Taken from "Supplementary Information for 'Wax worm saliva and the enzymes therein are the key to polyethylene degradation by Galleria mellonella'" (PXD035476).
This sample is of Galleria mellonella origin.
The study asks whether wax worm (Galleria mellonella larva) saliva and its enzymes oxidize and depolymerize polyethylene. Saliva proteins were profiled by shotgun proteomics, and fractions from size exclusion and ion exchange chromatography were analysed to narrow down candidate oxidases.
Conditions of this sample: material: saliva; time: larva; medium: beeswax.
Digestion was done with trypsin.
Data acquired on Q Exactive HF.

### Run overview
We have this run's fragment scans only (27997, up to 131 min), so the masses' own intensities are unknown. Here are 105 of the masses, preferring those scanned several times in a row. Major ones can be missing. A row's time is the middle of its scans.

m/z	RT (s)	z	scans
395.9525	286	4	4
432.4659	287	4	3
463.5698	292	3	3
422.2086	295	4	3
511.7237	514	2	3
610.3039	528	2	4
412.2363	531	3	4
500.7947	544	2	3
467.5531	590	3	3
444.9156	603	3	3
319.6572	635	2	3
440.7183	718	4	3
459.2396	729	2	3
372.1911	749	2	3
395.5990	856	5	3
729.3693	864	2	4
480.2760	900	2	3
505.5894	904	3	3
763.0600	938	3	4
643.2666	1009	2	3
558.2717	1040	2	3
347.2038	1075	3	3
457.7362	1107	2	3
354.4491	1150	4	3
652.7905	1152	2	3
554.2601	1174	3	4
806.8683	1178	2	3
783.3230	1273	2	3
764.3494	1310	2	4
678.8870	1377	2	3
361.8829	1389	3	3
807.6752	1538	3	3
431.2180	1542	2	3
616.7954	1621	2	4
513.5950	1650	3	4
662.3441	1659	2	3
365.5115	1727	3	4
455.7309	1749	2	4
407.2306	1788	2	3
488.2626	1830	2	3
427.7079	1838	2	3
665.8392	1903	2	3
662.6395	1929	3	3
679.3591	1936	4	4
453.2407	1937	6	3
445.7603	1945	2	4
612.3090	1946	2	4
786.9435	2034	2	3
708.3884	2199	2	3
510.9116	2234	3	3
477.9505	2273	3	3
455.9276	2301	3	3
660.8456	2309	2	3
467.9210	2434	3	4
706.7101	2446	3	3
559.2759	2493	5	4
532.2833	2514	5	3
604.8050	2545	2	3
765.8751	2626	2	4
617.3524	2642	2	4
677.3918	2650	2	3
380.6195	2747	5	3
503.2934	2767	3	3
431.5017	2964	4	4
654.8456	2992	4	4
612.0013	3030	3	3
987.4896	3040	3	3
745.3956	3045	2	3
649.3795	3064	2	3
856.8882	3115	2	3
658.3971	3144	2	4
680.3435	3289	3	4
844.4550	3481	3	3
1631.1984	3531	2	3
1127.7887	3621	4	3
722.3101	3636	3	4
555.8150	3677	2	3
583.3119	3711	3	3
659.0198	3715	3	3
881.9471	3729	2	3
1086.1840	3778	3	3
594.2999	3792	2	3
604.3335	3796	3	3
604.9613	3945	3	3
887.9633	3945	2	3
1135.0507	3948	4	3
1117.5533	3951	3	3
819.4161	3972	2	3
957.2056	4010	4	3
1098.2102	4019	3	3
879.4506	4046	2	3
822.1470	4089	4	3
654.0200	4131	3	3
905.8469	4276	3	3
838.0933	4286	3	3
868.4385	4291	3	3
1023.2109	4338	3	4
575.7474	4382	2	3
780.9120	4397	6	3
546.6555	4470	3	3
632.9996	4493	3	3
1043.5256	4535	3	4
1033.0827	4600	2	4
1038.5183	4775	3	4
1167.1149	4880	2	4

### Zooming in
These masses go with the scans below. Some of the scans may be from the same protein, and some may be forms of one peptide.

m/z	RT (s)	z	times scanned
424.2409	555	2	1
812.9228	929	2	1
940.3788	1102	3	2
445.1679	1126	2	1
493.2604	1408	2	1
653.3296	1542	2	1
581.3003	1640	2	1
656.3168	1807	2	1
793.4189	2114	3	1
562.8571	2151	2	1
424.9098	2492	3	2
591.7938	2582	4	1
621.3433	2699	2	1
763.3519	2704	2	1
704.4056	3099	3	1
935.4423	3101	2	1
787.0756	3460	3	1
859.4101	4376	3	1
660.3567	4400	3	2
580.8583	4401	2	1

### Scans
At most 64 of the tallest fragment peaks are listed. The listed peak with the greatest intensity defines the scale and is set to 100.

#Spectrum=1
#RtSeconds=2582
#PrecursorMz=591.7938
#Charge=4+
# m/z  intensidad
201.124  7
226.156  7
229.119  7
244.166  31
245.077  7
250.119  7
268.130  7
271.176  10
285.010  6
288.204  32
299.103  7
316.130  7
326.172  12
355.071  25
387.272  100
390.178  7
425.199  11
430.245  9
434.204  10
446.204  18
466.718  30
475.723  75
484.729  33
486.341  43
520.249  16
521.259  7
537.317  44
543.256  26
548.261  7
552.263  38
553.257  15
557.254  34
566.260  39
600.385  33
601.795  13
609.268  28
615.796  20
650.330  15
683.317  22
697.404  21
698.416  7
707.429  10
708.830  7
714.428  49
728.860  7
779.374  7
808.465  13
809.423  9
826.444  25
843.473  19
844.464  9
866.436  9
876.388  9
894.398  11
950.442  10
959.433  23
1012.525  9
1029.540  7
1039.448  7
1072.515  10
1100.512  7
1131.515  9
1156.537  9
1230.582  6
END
Peak assignments: none
Best candidate: unknown

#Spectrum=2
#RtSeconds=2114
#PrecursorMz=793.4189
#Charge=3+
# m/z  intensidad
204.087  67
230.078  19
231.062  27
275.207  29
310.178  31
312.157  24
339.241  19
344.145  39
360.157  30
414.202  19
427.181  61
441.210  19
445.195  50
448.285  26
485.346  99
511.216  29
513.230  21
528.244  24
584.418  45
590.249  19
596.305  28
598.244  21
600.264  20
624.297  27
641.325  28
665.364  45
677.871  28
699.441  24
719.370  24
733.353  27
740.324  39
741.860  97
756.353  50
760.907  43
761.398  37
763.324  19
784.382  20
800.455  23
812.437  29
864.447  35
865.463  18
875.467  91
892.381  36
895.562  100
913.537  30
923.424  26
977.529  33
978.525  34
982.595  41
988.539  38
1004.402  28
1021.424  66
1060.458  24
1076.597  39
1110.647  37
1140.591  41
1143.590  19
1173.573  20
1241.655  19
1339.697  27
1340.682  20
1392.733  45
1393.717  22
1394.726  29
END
Peak assignments: y2 +KK at 275.207 | y4 +PI at 485.346 | y5 +V at 584.418 | y6 +D at 699.441 | y8 +PV at 895.562 | y8^2+ at 448.285 | y9 +S at 982.595 | y11 +GA at 1110.647 | b4 at 414.202 | b5 +N at 528.244 | b6 +I at 641.325 | b7 +D at 756.353 | b5-NH3 at 511.216 | b6-NH3 at 624.297 | b9-NH3 at 923.424 | internal PVD at 312.157 | internal PIK at 339.241 | internal PSVND at 513.230
Best candidate: LGDQNIDPSVNDGASPVDVPIKK
Match confidence: 0.90
Not ruled out: -
Source protein: Venom protease-like (LOC113513548, A0A6J1WGW6)
Likely co-fragmented peptide: DDLTYLDKDM[Oxidation]LVK [z=2] - b2 at 231.062 | b3 at 344.145 | b4 at 445.195 | y7 at 864.447 | y8 at 977.529 | y9 at 1140.591

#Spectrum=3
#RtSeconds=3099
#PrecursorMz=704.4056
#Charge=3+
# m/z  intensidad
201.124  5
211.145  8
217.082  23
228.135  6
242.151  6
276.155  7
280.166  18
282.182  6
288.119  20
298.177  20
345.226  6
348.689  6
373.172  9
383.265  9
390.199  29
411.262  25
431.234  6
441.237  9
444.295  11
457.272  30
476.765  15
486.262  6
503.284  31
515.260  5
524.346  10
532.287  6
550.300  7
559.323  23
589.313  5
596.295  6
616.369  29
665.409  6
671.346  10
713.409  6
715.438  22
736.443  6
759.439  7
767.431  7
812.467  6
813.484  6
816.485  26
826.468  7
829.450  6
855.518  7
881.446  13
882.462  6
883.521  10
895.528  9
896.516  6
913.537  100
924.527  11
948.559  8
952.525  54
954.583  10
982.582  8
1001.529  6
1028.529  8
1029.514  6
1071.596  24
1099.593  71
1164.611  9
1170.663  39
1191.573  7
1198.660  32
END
Peak assignments: y2 +EK at 276.155 | y3 +N at 390.199 | y4 +I at 503.284 | y5 +I at 616.369 | y6 +V at 715.438 | y7 +T at 816.485 | y8 +P at 913.537 | y8^2+ at 457.272 | b2 +TD at 217.082 | b3 +A at 288.119 | b6 +VQR at 671.346 | b9 +PLA at 952.525 | b9^2+ at 476.765 | b10 +F at 1099.593 | b10^2+ at 550.300 | b11 +V at 1198.660 | y3-NH3 at 373.172 | y4-NH3 at 486.262 | y8-H2O at 895.528 | y8-NH3 at 896.516 | a9 at 924.527 | a10 at 1071.596 | a11 at 1170.663 | internal TV at 201.124 | internal PL at 211.145 | internal VQ at 228.135 | internal VPT-H2O at 280.166 | internal PLA at 282.182 | internal VPT at 298.177 | internal PTVI at 411.262 | internal PTVII at 524.346
Best candidate: TDAVQRPLAFVPTVIINEK
Match confidence: 0.99
Not ruled out: -
Source protein: GILT-like protein 1 isoform X1 (LOC113510513, A0ABM3MHA9)

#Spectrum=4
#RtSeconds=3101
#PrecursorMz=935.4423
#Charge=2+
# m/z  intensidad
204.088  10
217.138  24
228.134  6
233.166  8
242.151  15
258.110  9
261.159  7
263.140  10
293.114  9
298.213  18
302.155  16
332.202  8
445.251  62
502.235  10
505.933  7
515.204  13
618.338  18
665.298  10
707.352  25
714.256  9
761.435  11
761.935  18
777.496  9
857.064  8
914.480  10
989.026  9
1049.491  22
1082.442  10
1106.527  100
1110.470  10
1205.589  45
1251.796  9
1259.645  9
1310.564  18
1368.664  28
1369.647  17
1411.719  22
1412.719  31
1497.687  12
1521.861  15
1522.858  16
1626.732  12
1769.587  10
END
Peak assignments: y4 at 445.251 | y6 +FD at 707.352 | y10 at 1049.491 | y11 +G at 1106.527 | y12 +V at 1205.589 | y13 +Y at 1368.664 | y14 +E at 1497.687 | b3 +MIG at 302.155 | b5 +AE at 502.235 | b6 +Y at 665.298 | a2 at 217.138 | internal GIG at 228.134 | internal IGA at 242.151 | internal GAE at 258.110 | internal YV at 263.140 | internal EY at 293.114
Best candidate: MIGAEYVGIGGDFDGVNR
Match confidence: 0.90
Not ruled out: -
Source protein: Dipeptidase (LOC113517853, A0ABM3MJ15)

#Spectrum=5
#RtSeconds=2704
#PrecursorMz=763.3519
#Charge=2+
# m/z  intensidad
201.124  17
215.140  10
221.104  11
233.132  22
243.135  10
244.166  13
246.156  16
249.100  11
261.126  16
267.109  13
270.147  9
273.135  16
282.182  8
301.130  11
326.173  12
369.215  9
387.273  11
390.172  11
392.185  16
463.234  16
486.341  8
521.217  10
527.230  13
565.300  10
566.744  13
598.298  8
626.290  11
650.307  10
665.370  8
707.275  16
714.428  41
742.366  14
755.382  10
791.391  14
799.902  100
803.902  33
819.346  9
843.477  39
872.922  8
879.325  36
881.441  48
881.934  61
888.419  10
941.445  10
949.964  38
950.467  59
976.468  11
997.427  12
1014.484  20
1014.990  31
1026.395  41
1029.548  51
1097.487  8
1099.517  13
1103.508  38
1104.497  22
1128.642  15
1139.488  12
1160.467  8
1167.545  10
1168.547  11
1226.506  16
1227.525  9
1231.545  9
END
Peak assignments: y2 +AR at 246.156 | y4 +C[Carbamidomethyl]D at 521.217 | y6 +AD at 707.275 | y8 +GD at 879.325 | y9 +F at 1026.395 | y10 +L at 1139.488 | y11 +S at 1226.506 | b3-H2O at 282.182 | b4-H2O at 369.215
Best candidate: VSLSLFGDADC[Carbamidomethyl]DAR
Match confidence: 0.90
Not ruled out: -
Source protein: Venom protease-like (LOC113513548, A0A6J1WGW6)

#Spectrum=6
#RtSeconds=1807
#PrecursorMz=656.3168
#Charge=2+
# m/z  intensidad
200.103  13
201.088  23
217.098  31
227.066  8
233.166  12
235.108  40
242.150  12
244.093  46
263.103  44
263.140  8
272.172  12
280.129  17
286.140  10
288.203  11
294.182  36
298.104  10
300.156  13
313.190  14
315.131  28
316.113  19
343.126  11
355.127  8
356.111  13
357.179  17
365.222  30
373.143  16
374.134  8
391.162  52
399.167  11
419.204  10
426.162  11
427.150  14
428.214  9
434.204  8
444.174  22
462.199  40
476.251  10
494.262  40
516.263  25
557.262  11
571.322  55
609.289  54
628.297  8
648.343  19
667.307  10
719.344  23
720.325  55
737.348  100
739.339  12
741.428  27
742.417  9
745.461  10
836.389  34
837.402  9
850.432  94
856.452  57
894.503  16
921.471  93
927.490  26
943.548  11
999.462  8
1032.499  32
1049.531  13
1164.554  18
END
Peak assignments: y2 +FK at 294.182 | y3 +A at 365.222 | y4 +E at 494.262 | y5 +D at 609.289 | y6 +Q at 737.348 | y7 +I at 850.432 | y8 +A at 921.471 | y9 +Q at 1049.531 | y10 +D at 1164.554 | b2 +FD at 263.103 | b3 +Q at 391.162 | b4 +A at 462.199 | y4-H2O at 476.251 | y6-H2O at 719.344 | y6-NH3 at 720.325 | y9-NH3 at 1032.499 | y9-H2O^2+ at 516.263 | b3-NH3 at 374.134 | a2 at 235.108 | a4 at 434.204 | internal QA at 200.103 | internal EA at 201.088 | internal IQ at 242.150 | internal DQ at 244.093 | internal DEA-H2O at 298.104 | internal QAI at 313.190 | internal DQA at 315.131 | internal DEA at 316.113 | internal IQD at 357.179 | internal DQAI at 428.214 | internal QDEA at 444.174
Best candidate: FDQAIQDEAFK
Match confidence: 0.99
Not ruled out: -
Source protein: GILT-like protein 1 isoform X1 (LOC113510513, A0ABM3MHA9)

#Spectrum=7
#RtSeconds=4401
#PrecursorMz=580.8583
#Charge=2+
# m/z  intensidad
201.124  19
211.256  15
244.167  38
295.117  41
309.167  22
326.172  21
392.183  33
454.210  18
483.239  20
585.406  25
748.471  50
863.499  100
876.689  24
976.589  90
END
Peak assignments: y5 at 585.406 | y6 +Y at 748.471 | y7 +D at 863.499 | y8 +I at 976.589 | internal IDY at 392.183
Best candidate: ALIDYLLALR
Match confidence: 0.90
Not ruled out: -
Source protein: Vam6/Vps39-like protein isoform X1 (LOC113512828, A0A6J1WFG5)

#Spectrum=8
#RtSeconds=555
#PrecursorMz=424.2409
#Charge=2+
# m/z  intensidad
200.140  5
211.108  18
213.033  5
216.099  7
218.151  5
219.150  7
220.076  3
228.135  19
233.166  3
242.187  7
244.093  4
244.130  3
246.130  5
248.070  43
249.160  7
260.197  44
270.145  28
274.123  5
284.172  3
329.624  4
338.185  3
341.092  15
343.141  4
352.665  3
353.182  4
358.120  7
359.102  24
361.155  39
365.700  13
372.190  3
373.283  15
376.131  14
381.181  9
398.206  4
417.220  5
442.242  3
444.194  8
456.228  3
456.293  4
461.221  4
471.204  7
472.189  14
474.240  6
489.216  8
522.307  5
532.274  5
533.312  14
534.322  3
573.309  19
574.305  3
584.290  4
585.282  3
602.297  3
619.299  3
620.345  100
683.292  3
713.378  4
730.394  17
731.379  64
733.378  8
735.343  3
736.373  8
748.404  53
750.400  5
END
Peak assignments: y2 +LK at 260.197 | y3 +I at 373.283 | y4 +C[Carbamidomethyl] at 533.312 | y5 +S at 620.345 | y6 +Q at 748.404 | b2 +VQ at 228.135 | y2-H2O at 242.187 | y6-H2O at 730.394 | y6-NH3 at 731.379 | y6-H2O^2+ at 365.700 | b2-NH3 at 211.108 | a2 at 200.140 | internal QS at 216.099 | internal SC[Carbamidomethyl]-CO at 220.076 | internal C[Carbamidomethyl]I-CO at 246.130 | internal SC[Carbamidomethyl] at 248.070 | internal C[Carbamidomethyl]I at 274.123 | internal QSC[Carbamidomethyl]-H2O at 358.120 | internal SC[Carbamidomethyl]I at 361.155 | internal QSC[Carbamidomethyl] at 376.131 | internal SC[Carbamidomethyl]IL at 474.240 | internal QSC[Carbamidomethyl]I at 489.216
Best candidate: VQSC[Carbamidomethyl]ILK
Match confidence: 0.95
Not ruled out: -
Source protein: GILT-like protein 1 isoform X1 (LOC113510513, A0ABM3MHA9)

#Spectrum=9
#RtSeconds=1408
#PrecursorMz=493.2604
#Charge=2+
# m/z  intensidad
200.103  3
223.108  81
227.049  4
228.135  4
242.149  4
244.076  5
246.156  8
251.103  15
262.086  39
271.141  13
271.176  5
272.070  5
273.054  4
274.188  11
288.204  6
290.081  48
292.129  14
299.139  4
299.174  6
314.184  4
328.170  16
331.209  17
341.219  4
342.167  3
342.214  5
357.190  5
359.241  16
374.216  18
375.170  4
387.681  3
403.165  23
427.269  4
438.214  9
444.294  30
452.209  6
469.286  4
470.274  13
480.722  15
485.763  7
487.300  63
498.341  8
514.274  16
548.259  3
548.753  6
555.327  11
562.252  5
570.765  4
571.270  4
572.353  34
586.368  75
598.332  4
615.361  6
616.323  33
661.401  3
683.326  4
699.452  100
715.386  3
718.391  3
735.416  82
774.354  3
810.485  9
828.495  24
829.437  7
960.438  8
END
Peak assignments: y2 +VR at 274.188 | y3 +G at 331.209 | y4 +L at 444.294 | y5 +Q at 572.353 | y6 +Y at 735.416 | b2 +SY at 251.103 | y3-NH3 at 314.184 | y4-NH3 at 427.269 | y5-NH3 at 555.327 | y6-NH3 at 718.391 | a2 at 223.108 | internal QLG at 299.174
Best candidate: SYYQLGVR
Match confidence: 0.99
Not ruled out: -
Source protein: Dipeptidase (LOC113517853, A0ABM3MJ15)

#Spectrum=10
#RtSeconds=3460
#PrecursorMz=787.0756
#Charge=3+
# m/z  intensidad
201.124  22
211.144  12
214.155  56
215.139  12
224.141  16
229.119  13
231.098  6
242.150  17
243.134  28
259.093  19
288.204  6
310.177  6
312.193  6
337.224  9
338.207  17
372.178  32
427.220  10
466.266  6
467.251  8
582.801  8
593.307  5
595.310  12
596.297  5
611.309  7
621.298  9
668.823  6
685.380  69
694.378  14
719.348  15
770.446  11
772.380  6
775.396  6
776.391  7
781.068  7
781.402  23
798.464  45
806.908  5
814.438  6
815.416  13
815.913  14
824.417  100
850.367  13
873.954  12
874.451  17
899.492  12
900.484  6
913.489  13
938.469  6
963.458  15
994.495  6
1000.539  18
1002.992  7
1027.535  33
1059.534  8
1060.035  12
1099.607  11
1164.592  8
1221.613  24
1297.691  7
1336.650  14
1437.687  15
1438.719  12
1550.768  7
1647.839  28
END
Peak assignments: y2 +IR at 288.204 | y5 +PWN at 685.380 | y6 +L at 798.464 | y7 +D at 913.489 | y8 +N at 1027.535 | y9 +H at 1164.592 | y9^2+ at 582.801 | y10 +G at 1221.613 | y10^2+ at 611.309 | y11 +D at 1336.650 | y11^2+ at 668.823 | y12 +T at 1437.687 | y12^2+ at 719.348 | y13 +L at 1550.768 | y14 +P at 1647.839 | y14^2+ at 824.417 | y15^2+ +V at 873.954 | y16^2+ +E at 938.469 | y17^2+ +E at 1002.992 | y18^2+ +L at 1059.534 | b2 +QI at 242.150 | y14-H2O^2+ at 815.416 | b2-H2O at 224.141 | b3-H2O at 337.224 | b3-NH3 at 338.207 | b4-H2O at 466.266 | b4-NH3 at 467.251 | b5-H2O at 595.310 | b5-NH3 at 596.297 | b6-H2O at 694.378 | b14-H2O^2+ at 772.380 | a2 at 214.155 | precursor-H2O^3+ at 781.068 | precursor-NH3^3+ at 781.402 | internal EV-CO at 201.124 | internal PL at 211.144 | internal LT at 215.139 | internal EV at 229.119 | internal EE-CO at 231.098 | internal LE at 243.134 | internal EE at 259.093 | internal PLT at 312.193 | internal LEE at 372.178 | internal PLTD at 427.220 | internal PLTDGH at 621.298 | y14-H2O^2+ isotope at 815.913 | y15^2+ isotope at 874.451 | y18^2+ isotope at 1060.035
Best candidate: QILEEVPLTDGHNDLPWNIR
Match confidence: 0.99
Not ruled out: -
Source protein: Dipeptidase (LOC113517853, A0ABM3MJ15)

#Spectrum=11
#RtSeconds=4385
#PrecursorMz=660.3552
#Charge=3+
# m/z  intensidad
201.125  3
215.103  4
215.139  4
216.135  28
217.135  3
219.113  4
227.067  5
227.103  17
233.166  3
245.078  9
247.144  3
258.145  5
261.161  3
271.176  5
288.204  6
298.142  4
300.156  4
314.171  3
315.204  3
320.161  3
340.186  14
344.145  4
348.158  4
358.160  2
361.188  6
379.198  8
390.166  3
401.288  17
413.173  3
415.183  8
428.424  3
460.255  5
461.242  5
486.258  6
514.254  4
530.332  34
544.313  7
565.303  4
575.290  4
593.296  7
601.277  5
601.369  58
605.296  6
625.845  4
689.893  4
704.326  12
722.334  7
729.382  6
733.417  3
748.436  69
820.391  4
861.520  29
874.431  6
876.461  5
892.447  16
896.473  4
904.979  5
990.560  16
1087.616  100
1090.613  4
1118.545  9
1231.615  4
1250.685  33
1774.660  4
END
Peak assignments: y2 +LR at 288.204 | y3 +L at 401.288 | y4 +E at 530.332 | y5 +A at 601.369 | y6 +F at 748.436 | y7 +L at 861.520 | y8 +E at 990.560 | y9 +P at 1087.616 | y9^2+ at 544.313 | y10 +Y at 1250.685 | y10^2+ at 625.845 | y11^2+ +K at 689.893 | y12^2+ +S at 733.417 | y15^2+ +EDV at 904.979 | b3 +GLE at 300.156 | b4 +D at 415.183 | b5 +V at 514.254 | b6 +S at 601.277 | b7 +K at 729.382 | b8 +Y at 892.447 | b10 +PE at 1118.545 | b11 +L at 1231.615 | y2-NH3 at 271.176 | y15-NH3^2+ at 896.473 | b8-H2O at 874.431 | a5 at 486.258 | internal DV at 215.103 | internal SK at 216.135 | internal FA at 219.113 | internal ED-H2O at 227.067 | internal PE at 227.103 | internal LF-CO at 233.166 | internal ED at 245.078 | internal LF at 261.161 | internal AEL at 314.171 | internal VSK at 315.204 | internal PEL at 340.186 | internal EDV at 344.145 | internal FAE at 348.158 | internal LED at 358.160 | internal SKY-H2O at 361.188 | internal SKY at 379.198 | internal YPE at 390.166 | internal ELFA at 461.242
Best candidate: GLEDVSKYPELFAELLR
Match confidence: 0.99
Not ruled out: -
Source protein: Dipeptidase (LOC113517853, A0ABM3MJ15)

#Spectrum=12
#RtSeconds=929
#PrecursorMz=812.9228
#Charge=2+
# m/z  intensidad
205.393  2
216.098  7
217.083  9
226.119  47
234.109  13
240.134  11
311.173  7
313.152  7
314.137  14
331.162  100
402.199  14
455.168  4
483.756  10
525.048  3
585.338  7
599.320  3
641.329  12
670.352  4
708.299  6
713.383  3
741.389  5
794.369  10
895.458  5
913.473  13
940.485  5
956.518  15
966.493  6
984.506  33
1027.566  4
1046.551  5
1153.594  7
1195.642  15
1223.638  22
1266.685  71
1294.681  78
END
Peak assignments: y2 +QS at 234.109 | y3 +P at 331.162 | y4 +A at 402.199 | y7 +PAA at 641.329 | b5 at 599.320 | b6 +A at 670.352 | b7 +A at 741.389 | b9 +AT at 913.473 | b10 +A at 984.506 | b13 +PAA at 1223.638 | b14 +A at 1294.681 | y2-H2O at 216.098 | y2-NH3 at 217.083 | y3-H2O at 313.152 | y3-NH3 at 314.137 | b9-H2O at 895.458 | b10-H2O at 966.493 | b10-H2O^2+ at 483.756 | a10 at 956.518 | a13 at 1195.642 | a14 at 1266.685 | internal PQ at 226.119 | internal APA at 240.134 | internal APAA at 311.173
Best candidate: IREEAAAATAPAAAPQS
Match confidence: 0.99
Not ruled out: -
Source protein: 60S ribosomal protein L3 (LOC113516820, A0A6J1WPU6)

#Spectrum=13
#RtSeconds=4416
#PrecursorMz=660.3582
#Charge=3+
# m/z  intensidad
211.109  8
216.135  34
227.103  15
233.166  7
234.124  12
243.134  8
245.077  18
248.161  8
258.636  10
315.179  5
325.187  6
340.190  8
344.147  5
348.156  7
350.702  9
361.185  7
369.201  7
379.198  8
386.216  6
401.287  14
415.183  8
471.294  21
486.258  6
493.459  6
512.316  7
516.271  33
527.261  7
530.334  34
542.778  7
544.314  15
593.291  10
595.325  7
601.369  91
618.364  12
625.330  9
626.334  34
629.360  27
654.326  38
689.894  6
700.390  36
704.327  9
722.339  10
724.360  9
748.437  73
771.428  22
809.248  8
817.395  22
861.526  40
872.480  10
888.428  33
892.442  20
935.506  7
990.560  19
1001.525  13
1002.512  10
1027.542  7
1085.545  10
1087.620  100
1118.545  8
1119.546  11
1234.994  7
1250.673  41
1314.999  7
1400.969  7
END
The same precursor as scan 11. Shared peaks include that scan's y5, y6, y7, y8, y9, y9^2+, y10 and y11^2+.
Peak assignments: y3 +LLR at 401.287 | y4 +E at 530.334 | y5 +A at 601.369 | y6 +F at 748.437 | y7 +L at 861.526 | y8 +E at 990.560 | y9 +P at 1087.620 | y9^2+ at 544.314 | y10 +Y at 1250.673 | y11^2+ +K at 689.894 | b4 at 415.183 | b8 at 892.442 | b10 +PE at 1118.545 | y4-H2O at 512.316 | internal SK at 216.135 | internal PE at 227.103 | internal LE at 243.134 | internal ED at 245.077 | internal PEL at 340.190 | internal EDV at 344.147 | internal FAE at 348.156 | internal SKY-H2O at 361.185 | internal SKY at 379.198 | b10 isotope at 1119.546
Best candidate: GLEDVSKYPELFAELLR
Match confidence: 0.99
Not ruled out: -
Source protein: Dipeptidase (LOC113517853, A0ABM3MJ15)

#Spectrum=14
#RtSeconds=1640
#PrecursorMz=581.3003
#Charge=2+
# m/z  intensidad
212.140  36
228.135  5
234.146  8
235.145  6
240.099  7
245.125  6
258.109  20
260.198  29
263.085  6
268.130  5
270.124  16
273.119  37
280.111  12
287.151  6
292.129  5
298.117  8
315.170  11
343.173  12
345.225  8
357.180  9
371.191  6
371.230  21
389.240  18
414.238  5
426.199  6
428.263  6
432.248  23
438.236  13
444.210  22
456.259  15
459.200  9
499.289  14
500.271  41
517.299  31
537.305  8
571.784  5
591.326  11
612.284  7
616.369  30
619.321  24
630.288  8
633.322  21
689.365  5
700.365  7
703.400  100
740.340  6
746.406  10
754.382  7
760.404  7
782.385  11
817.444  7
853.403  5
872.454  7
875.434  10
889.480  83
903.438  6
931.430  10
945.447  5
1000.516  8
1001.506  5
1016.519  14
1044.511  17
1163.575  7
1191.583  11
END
Peak assignments: y2 +LK at 260.198 | y3 +E at 389.240 | y4 +Q at 517.299 | y5 +V at 616.369 | y6 +S at 703.400 | y7 +W at 889.480 | b3 +SGQ at 273.119 | b4 +W at 459.200 | y3-H2O at 371.230 | y4-H2O at 499.289 | y4-NH3 at 500.271 | y7-NH3 at 872.454 | y8-NH3 at 1000.516 | a3 at 245.125 | internal VQ at 228.135 | internal QE-H2O at 240.099 | internal QE at 258.109 | internal VQE at 357.180 | internal QEL at 371.191 | internal SVQE at 444.210
Best candidate: SGQWSVQELK
Match confidence: 0.99
Not ruled out: -
Source protein: Dipeptidase (LOC113517853, A0ABM3MJ15)

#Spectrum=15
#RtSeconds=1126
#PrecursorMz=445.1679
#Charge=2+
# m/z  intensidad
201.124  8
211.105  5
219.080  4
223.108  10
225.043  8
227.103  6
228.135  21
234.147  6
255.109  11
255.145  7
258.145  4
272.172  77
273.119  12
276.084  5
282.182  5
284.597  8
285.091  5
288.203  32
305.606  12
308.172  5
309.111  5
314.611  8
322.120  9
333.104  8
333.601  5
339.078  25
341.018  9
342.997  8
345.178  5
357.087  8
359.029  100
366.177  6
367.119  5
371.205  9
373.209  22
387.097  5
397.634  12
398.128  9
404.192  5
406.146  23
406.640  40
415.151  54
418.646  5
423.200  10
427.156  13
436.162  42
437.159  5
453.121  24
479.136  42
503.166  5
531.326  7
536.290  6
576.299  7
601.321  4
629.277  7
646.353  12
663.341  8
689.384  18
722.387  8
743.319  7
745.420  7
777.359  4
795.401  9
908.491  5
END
Peak assignments: none
Best candidate: none found

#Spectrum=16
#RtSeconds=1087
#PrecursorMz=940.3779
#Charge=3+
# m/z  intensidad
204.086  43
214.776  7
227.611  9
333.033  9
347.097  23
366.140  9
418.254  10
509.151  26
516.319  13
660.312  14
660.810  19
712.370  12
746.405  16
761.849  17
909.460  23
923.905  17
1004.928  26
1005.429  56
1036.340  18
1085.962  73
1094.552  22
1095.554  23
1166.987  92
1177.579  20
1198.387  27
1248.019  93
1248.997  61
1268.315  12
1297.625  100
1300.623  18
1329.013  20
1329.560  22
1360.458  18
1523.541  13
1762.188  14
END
Peak assignments: none
Best candidate: no reliable match

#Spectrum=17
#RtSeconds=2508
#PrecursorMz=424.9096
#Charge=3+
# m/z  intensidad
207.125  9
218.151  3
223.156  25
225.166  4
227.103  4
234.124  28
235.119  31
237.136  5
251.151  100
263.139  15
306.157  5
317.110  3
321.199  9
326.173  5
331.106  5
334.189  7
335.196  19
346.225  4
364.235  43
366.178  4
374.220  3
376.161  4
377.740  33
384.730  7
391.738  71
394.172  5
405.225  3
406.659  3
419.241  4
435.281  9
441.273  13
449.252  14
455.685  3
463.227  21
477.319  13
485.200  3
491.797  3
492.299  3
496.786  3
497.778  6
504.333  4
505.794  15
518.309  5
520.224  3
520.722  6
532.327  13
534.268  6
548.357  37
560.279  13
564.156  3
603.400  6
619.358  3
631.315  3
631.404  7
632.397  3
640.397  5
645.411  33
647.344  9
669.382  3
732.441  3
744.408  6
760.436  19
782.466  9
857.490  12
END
Peak assignments: none
Best candidate: not identified

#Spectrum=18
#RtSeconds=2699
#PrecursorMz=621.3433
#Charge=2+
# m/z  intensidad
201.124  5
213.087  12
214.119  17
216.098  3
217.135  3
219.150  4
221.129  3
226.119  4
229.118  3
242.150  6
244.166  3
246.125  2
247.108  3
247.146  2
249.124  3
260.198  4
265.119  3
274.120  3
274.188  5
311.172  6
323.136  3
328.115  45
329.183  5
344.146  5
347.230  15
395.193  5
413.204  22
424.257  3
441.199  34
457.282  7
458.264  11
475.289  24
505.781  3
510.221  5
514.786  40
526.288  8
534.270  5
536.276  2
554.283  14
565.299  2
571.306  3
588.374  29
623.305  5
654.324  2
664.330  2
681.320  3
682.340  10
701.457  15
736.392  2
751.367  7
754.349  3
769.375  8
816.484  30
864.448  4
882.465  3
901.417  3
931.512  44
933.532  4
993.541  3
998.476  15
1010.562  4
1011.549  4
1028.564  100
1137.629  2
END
Peak assignments: y2 +LK at 260.198 | y3 +S at 347.230 | y4 +Q at 475.289 | y5 +I at 588.374 | y6 +I at 701.457 | y7 +D at 816.484 | y8 +D at 931.512 | y9 +P at 1028.564 | y9^2+ at 514.786 | b2 +NV at 214.119 | b3 +P at 311.172 | y4-H2O at 457.282 | y4-NH3 at 458.264 | y9-H2O at 1010.562 | y9-H2O^2+ at 505.781 | internal SL at 201.124 | internal PD at 213.087 | internal QS at 216.098 | internal DI at 229.118 | internal IQ at 242.150 | internal PDD at 328.115 | internal IQS at 329.183 | internal DDI at 344.146 | internal PDDI at 441.199 | internal PDDII at 554.283 | internal PDDIIQ at 682.340
Best candidate: NVPDDIIQSLK
Match confidence: 0.99
Not ruled out: -
Source protein: Dipeptidase (LOC113517853, A0ABM3MJ15)

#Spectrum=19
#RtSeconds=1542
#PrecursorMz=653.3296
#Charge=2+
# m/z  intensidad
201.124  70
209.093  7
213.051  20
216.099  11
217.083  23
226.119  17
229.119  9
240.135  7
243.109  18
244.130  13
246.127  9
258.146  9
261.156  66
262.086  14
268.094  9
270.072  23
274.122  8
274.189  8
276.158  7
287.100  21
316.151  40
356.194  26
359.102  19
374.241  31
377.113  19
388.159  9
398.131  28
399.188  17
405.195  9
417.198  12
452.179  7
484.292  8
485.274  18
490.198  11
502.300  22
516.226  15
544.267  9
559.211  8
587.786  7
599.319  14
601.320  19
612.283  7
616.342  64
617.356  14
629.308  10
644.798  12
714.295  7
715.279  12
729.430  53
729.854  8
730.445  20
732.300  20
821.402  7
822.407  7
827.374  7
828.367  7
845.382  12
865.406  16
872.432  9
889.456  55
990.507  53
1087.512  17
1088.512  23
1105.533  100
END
Peak assignments: y2 +NK at 261.156 | y3 +I at 374.241 | y4 +Q at 502.300 | y5 +N at 616.342 | y6 +L at 729.430 | y7 +C[Carbamidomethyl] at 889.456 | y8 +T at 990.507 | y9 +D at 1105.533 | b2 +SL at 201.124 | b3 +D at 316.151 | b4 +T at 417.198 | y2-NH3 at 244.130 | y4-H2O at 484.292 | y4-NH3 at 485.274 | y5-NH3 at 599.319 | y7-NH3 at 872.432 | y9-NH3 at 1088.512 | y9-H2O^2+ at 544.267 | b4-H2O at 399.188 | internal DT at 217.083 | internal LD at 229.119 | internal NQ at 243.109 | internal C[Carbamidomethyl]L-CO at 246.127 | internal TC[Carbamidomethyl] at 262.086 | internal C[Carbamidomethyl]L at 274.122 | internal LNQ at 356.194 | internal DTC[Carbamidomethyl]-H2O at 359.102 | internal DTC[Carbamidomethyl] at 377.113 | internal LDTC[Carbamidomethyl] at 490.198 | internal C[Carbamidomethyl]LNQ at 516.226
Best candidate: SLDTC[Carbamidomethyl]LNQINK
Match confidence: 0.99
Not ruled out: -
Source protein: GILT-like protein 1 isoform X1 (LOC113510513, A0ABM3MHA9)

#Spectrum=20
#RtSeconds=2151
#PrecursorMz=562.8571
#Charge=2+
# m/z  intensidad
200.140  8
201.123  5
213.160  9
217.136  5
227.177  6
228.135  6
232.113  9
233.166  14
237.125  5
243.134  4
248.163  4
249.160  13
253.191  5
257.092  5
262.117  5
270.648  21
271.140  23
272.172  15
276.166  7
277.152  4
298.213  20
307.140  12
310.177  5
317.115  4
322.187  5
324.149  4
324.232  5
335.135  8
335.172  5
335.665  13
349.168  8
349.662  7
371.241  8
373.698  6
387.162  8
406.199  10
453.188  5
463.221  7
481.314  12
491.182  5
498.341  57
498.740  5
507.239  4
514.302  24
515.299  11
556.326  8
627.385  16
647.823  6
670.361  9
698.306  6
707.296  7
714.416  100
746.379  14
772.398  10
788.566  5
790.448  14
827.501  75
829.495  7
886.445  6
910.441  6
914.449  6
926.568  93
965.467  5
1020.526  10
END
Peak assignments: y4 at 498.341 | y5 +E at 627.385 | y6 +S at 714.416 | y7 +I at 827.501 | y8 +V at 926.568 | b3 +VVV at 298.213 | y4-NH3 at 481.314 | internal IS at 201.123 | internal VI at 213.160 | internal II at 227.177
Best candidate: VVVISEPIIR
Match confidence: 0.99
Not ruled out: -
Source protein: Limbic system-associated membrane protein-like isoform X1 (LOC128202463, A0ABM3N5L5)

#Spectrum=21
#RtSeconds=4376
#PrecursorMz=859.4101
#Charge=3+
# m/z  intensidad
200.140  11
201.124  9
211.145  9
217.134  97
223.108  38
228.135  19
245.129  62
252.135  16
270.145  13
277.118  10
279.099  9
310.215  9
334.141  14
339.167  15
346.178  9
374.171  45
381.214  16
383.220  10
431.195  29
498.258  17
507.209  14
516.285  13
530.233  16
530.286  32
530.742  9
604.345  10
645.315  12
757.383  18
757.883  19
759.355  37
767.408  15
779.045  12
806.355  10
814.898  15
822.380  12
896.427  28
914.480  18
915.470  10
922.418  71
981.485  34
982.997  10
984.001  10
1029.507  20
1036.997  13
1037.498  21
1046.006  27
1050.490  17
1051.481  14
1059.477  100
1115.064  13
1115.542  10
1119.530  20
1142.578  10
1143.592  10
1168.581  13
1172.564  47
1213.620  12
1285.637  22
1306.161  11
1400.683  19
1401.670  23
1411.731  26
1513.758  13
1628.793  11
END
Peak assignments: none
Best candidate: unassigned

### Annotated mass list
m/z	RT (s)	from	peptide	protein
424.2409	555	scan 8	VQSC[Carbamidomethyl]ILK	GILT-like protein 1 isoform X1 (A0ABM3MHA9)
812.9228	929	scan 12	IREEAAAATAPAAAPQS	60S ribosomal protein L3 (A0A6J1WPU6)
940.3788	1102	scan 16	unassigned	-
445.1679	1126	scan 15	unassigned	-
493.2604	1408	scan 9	SYYQLGVR	Dipeptidase (A0ABM3MJ15)
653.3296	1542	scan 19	SLDTC[Carbamidomethyl]LNQINK	GILT-like protein 1 isoform X1 (A0ABM3MHA9)
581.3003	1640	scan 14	SGQWSVQELK	Dipeptidase (A0ABM3MJ15)
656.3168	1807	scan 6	FDQAIQDEAFK	GILT-like protein 1 isoform X1 (A0ABM3MHA9)
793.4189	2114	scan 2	LGDQNIDPSVNDGASPVDVPIKK	Venom protease-like (A0A6J1WGW6)
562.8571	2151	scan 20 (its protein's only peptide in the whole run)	VVVISEPIIR	Limbic system-associated membrane protein-like isoform X1 (A0ABM3N5L5) (rests on one peptide)
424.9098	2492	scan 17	unassigned	-
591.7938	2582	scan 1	unassigned	-
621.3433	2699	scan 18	NVPDDIIQSLK	Dipeptidase (A0ABM3MJ15)
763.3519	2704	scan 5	VSLSLFGDADC[Carbamidomethyl]DAR	Venom protease-like (A0A6J1WGW6)
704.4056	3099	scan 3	TDAVQRPLAFVPTVIINEK	GILT-like protein 1 isoform X1 (A0ABM3MHA9)
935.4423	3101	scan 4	MIGAEYVGIGGDFDGVNR	Dipeptidase (A0ABM3MJ15)
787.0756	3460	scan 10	QILEEVPLTDGHNDLPWNIR	Dipeptidase (A0ABM3MJ15)
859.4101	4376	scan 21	unassigned	-
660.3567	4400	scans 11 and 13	GLEDVSKYPELFAELLR	Dipeptidase (A0ABM3MJ15)
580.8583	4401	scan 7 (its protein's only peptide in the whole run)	ALIDYLLALR	Vam6/Vps39-like protein isoform X1 (A0A6J1WFG5) (rests on one peptide)

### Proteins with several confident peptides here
- Scans 2 and 5: 2 peptides of Venom protease-like (LOC113513548, A0A6J1WGW6). These scans cover residues 205-227 and 297-310 of its 397 residues.
- Scans 3, 6, 8 and 19: 4 peptides of GILT-like protein 1 isoform X1 (LOC113510513, A0ABM3MHA9). These scans cover residues 110-116, 141-151 and 178-207 of its 224 residues.
- Scans 4, 9, 10, 11, 13, 14 and 18: 6 peptides of Dipeptidase (LOC113517853, A0ABM3MJ15). These scans cover residues 67-86, 207-214, 294-304, 340-357 and 361-387 of its 438 residues.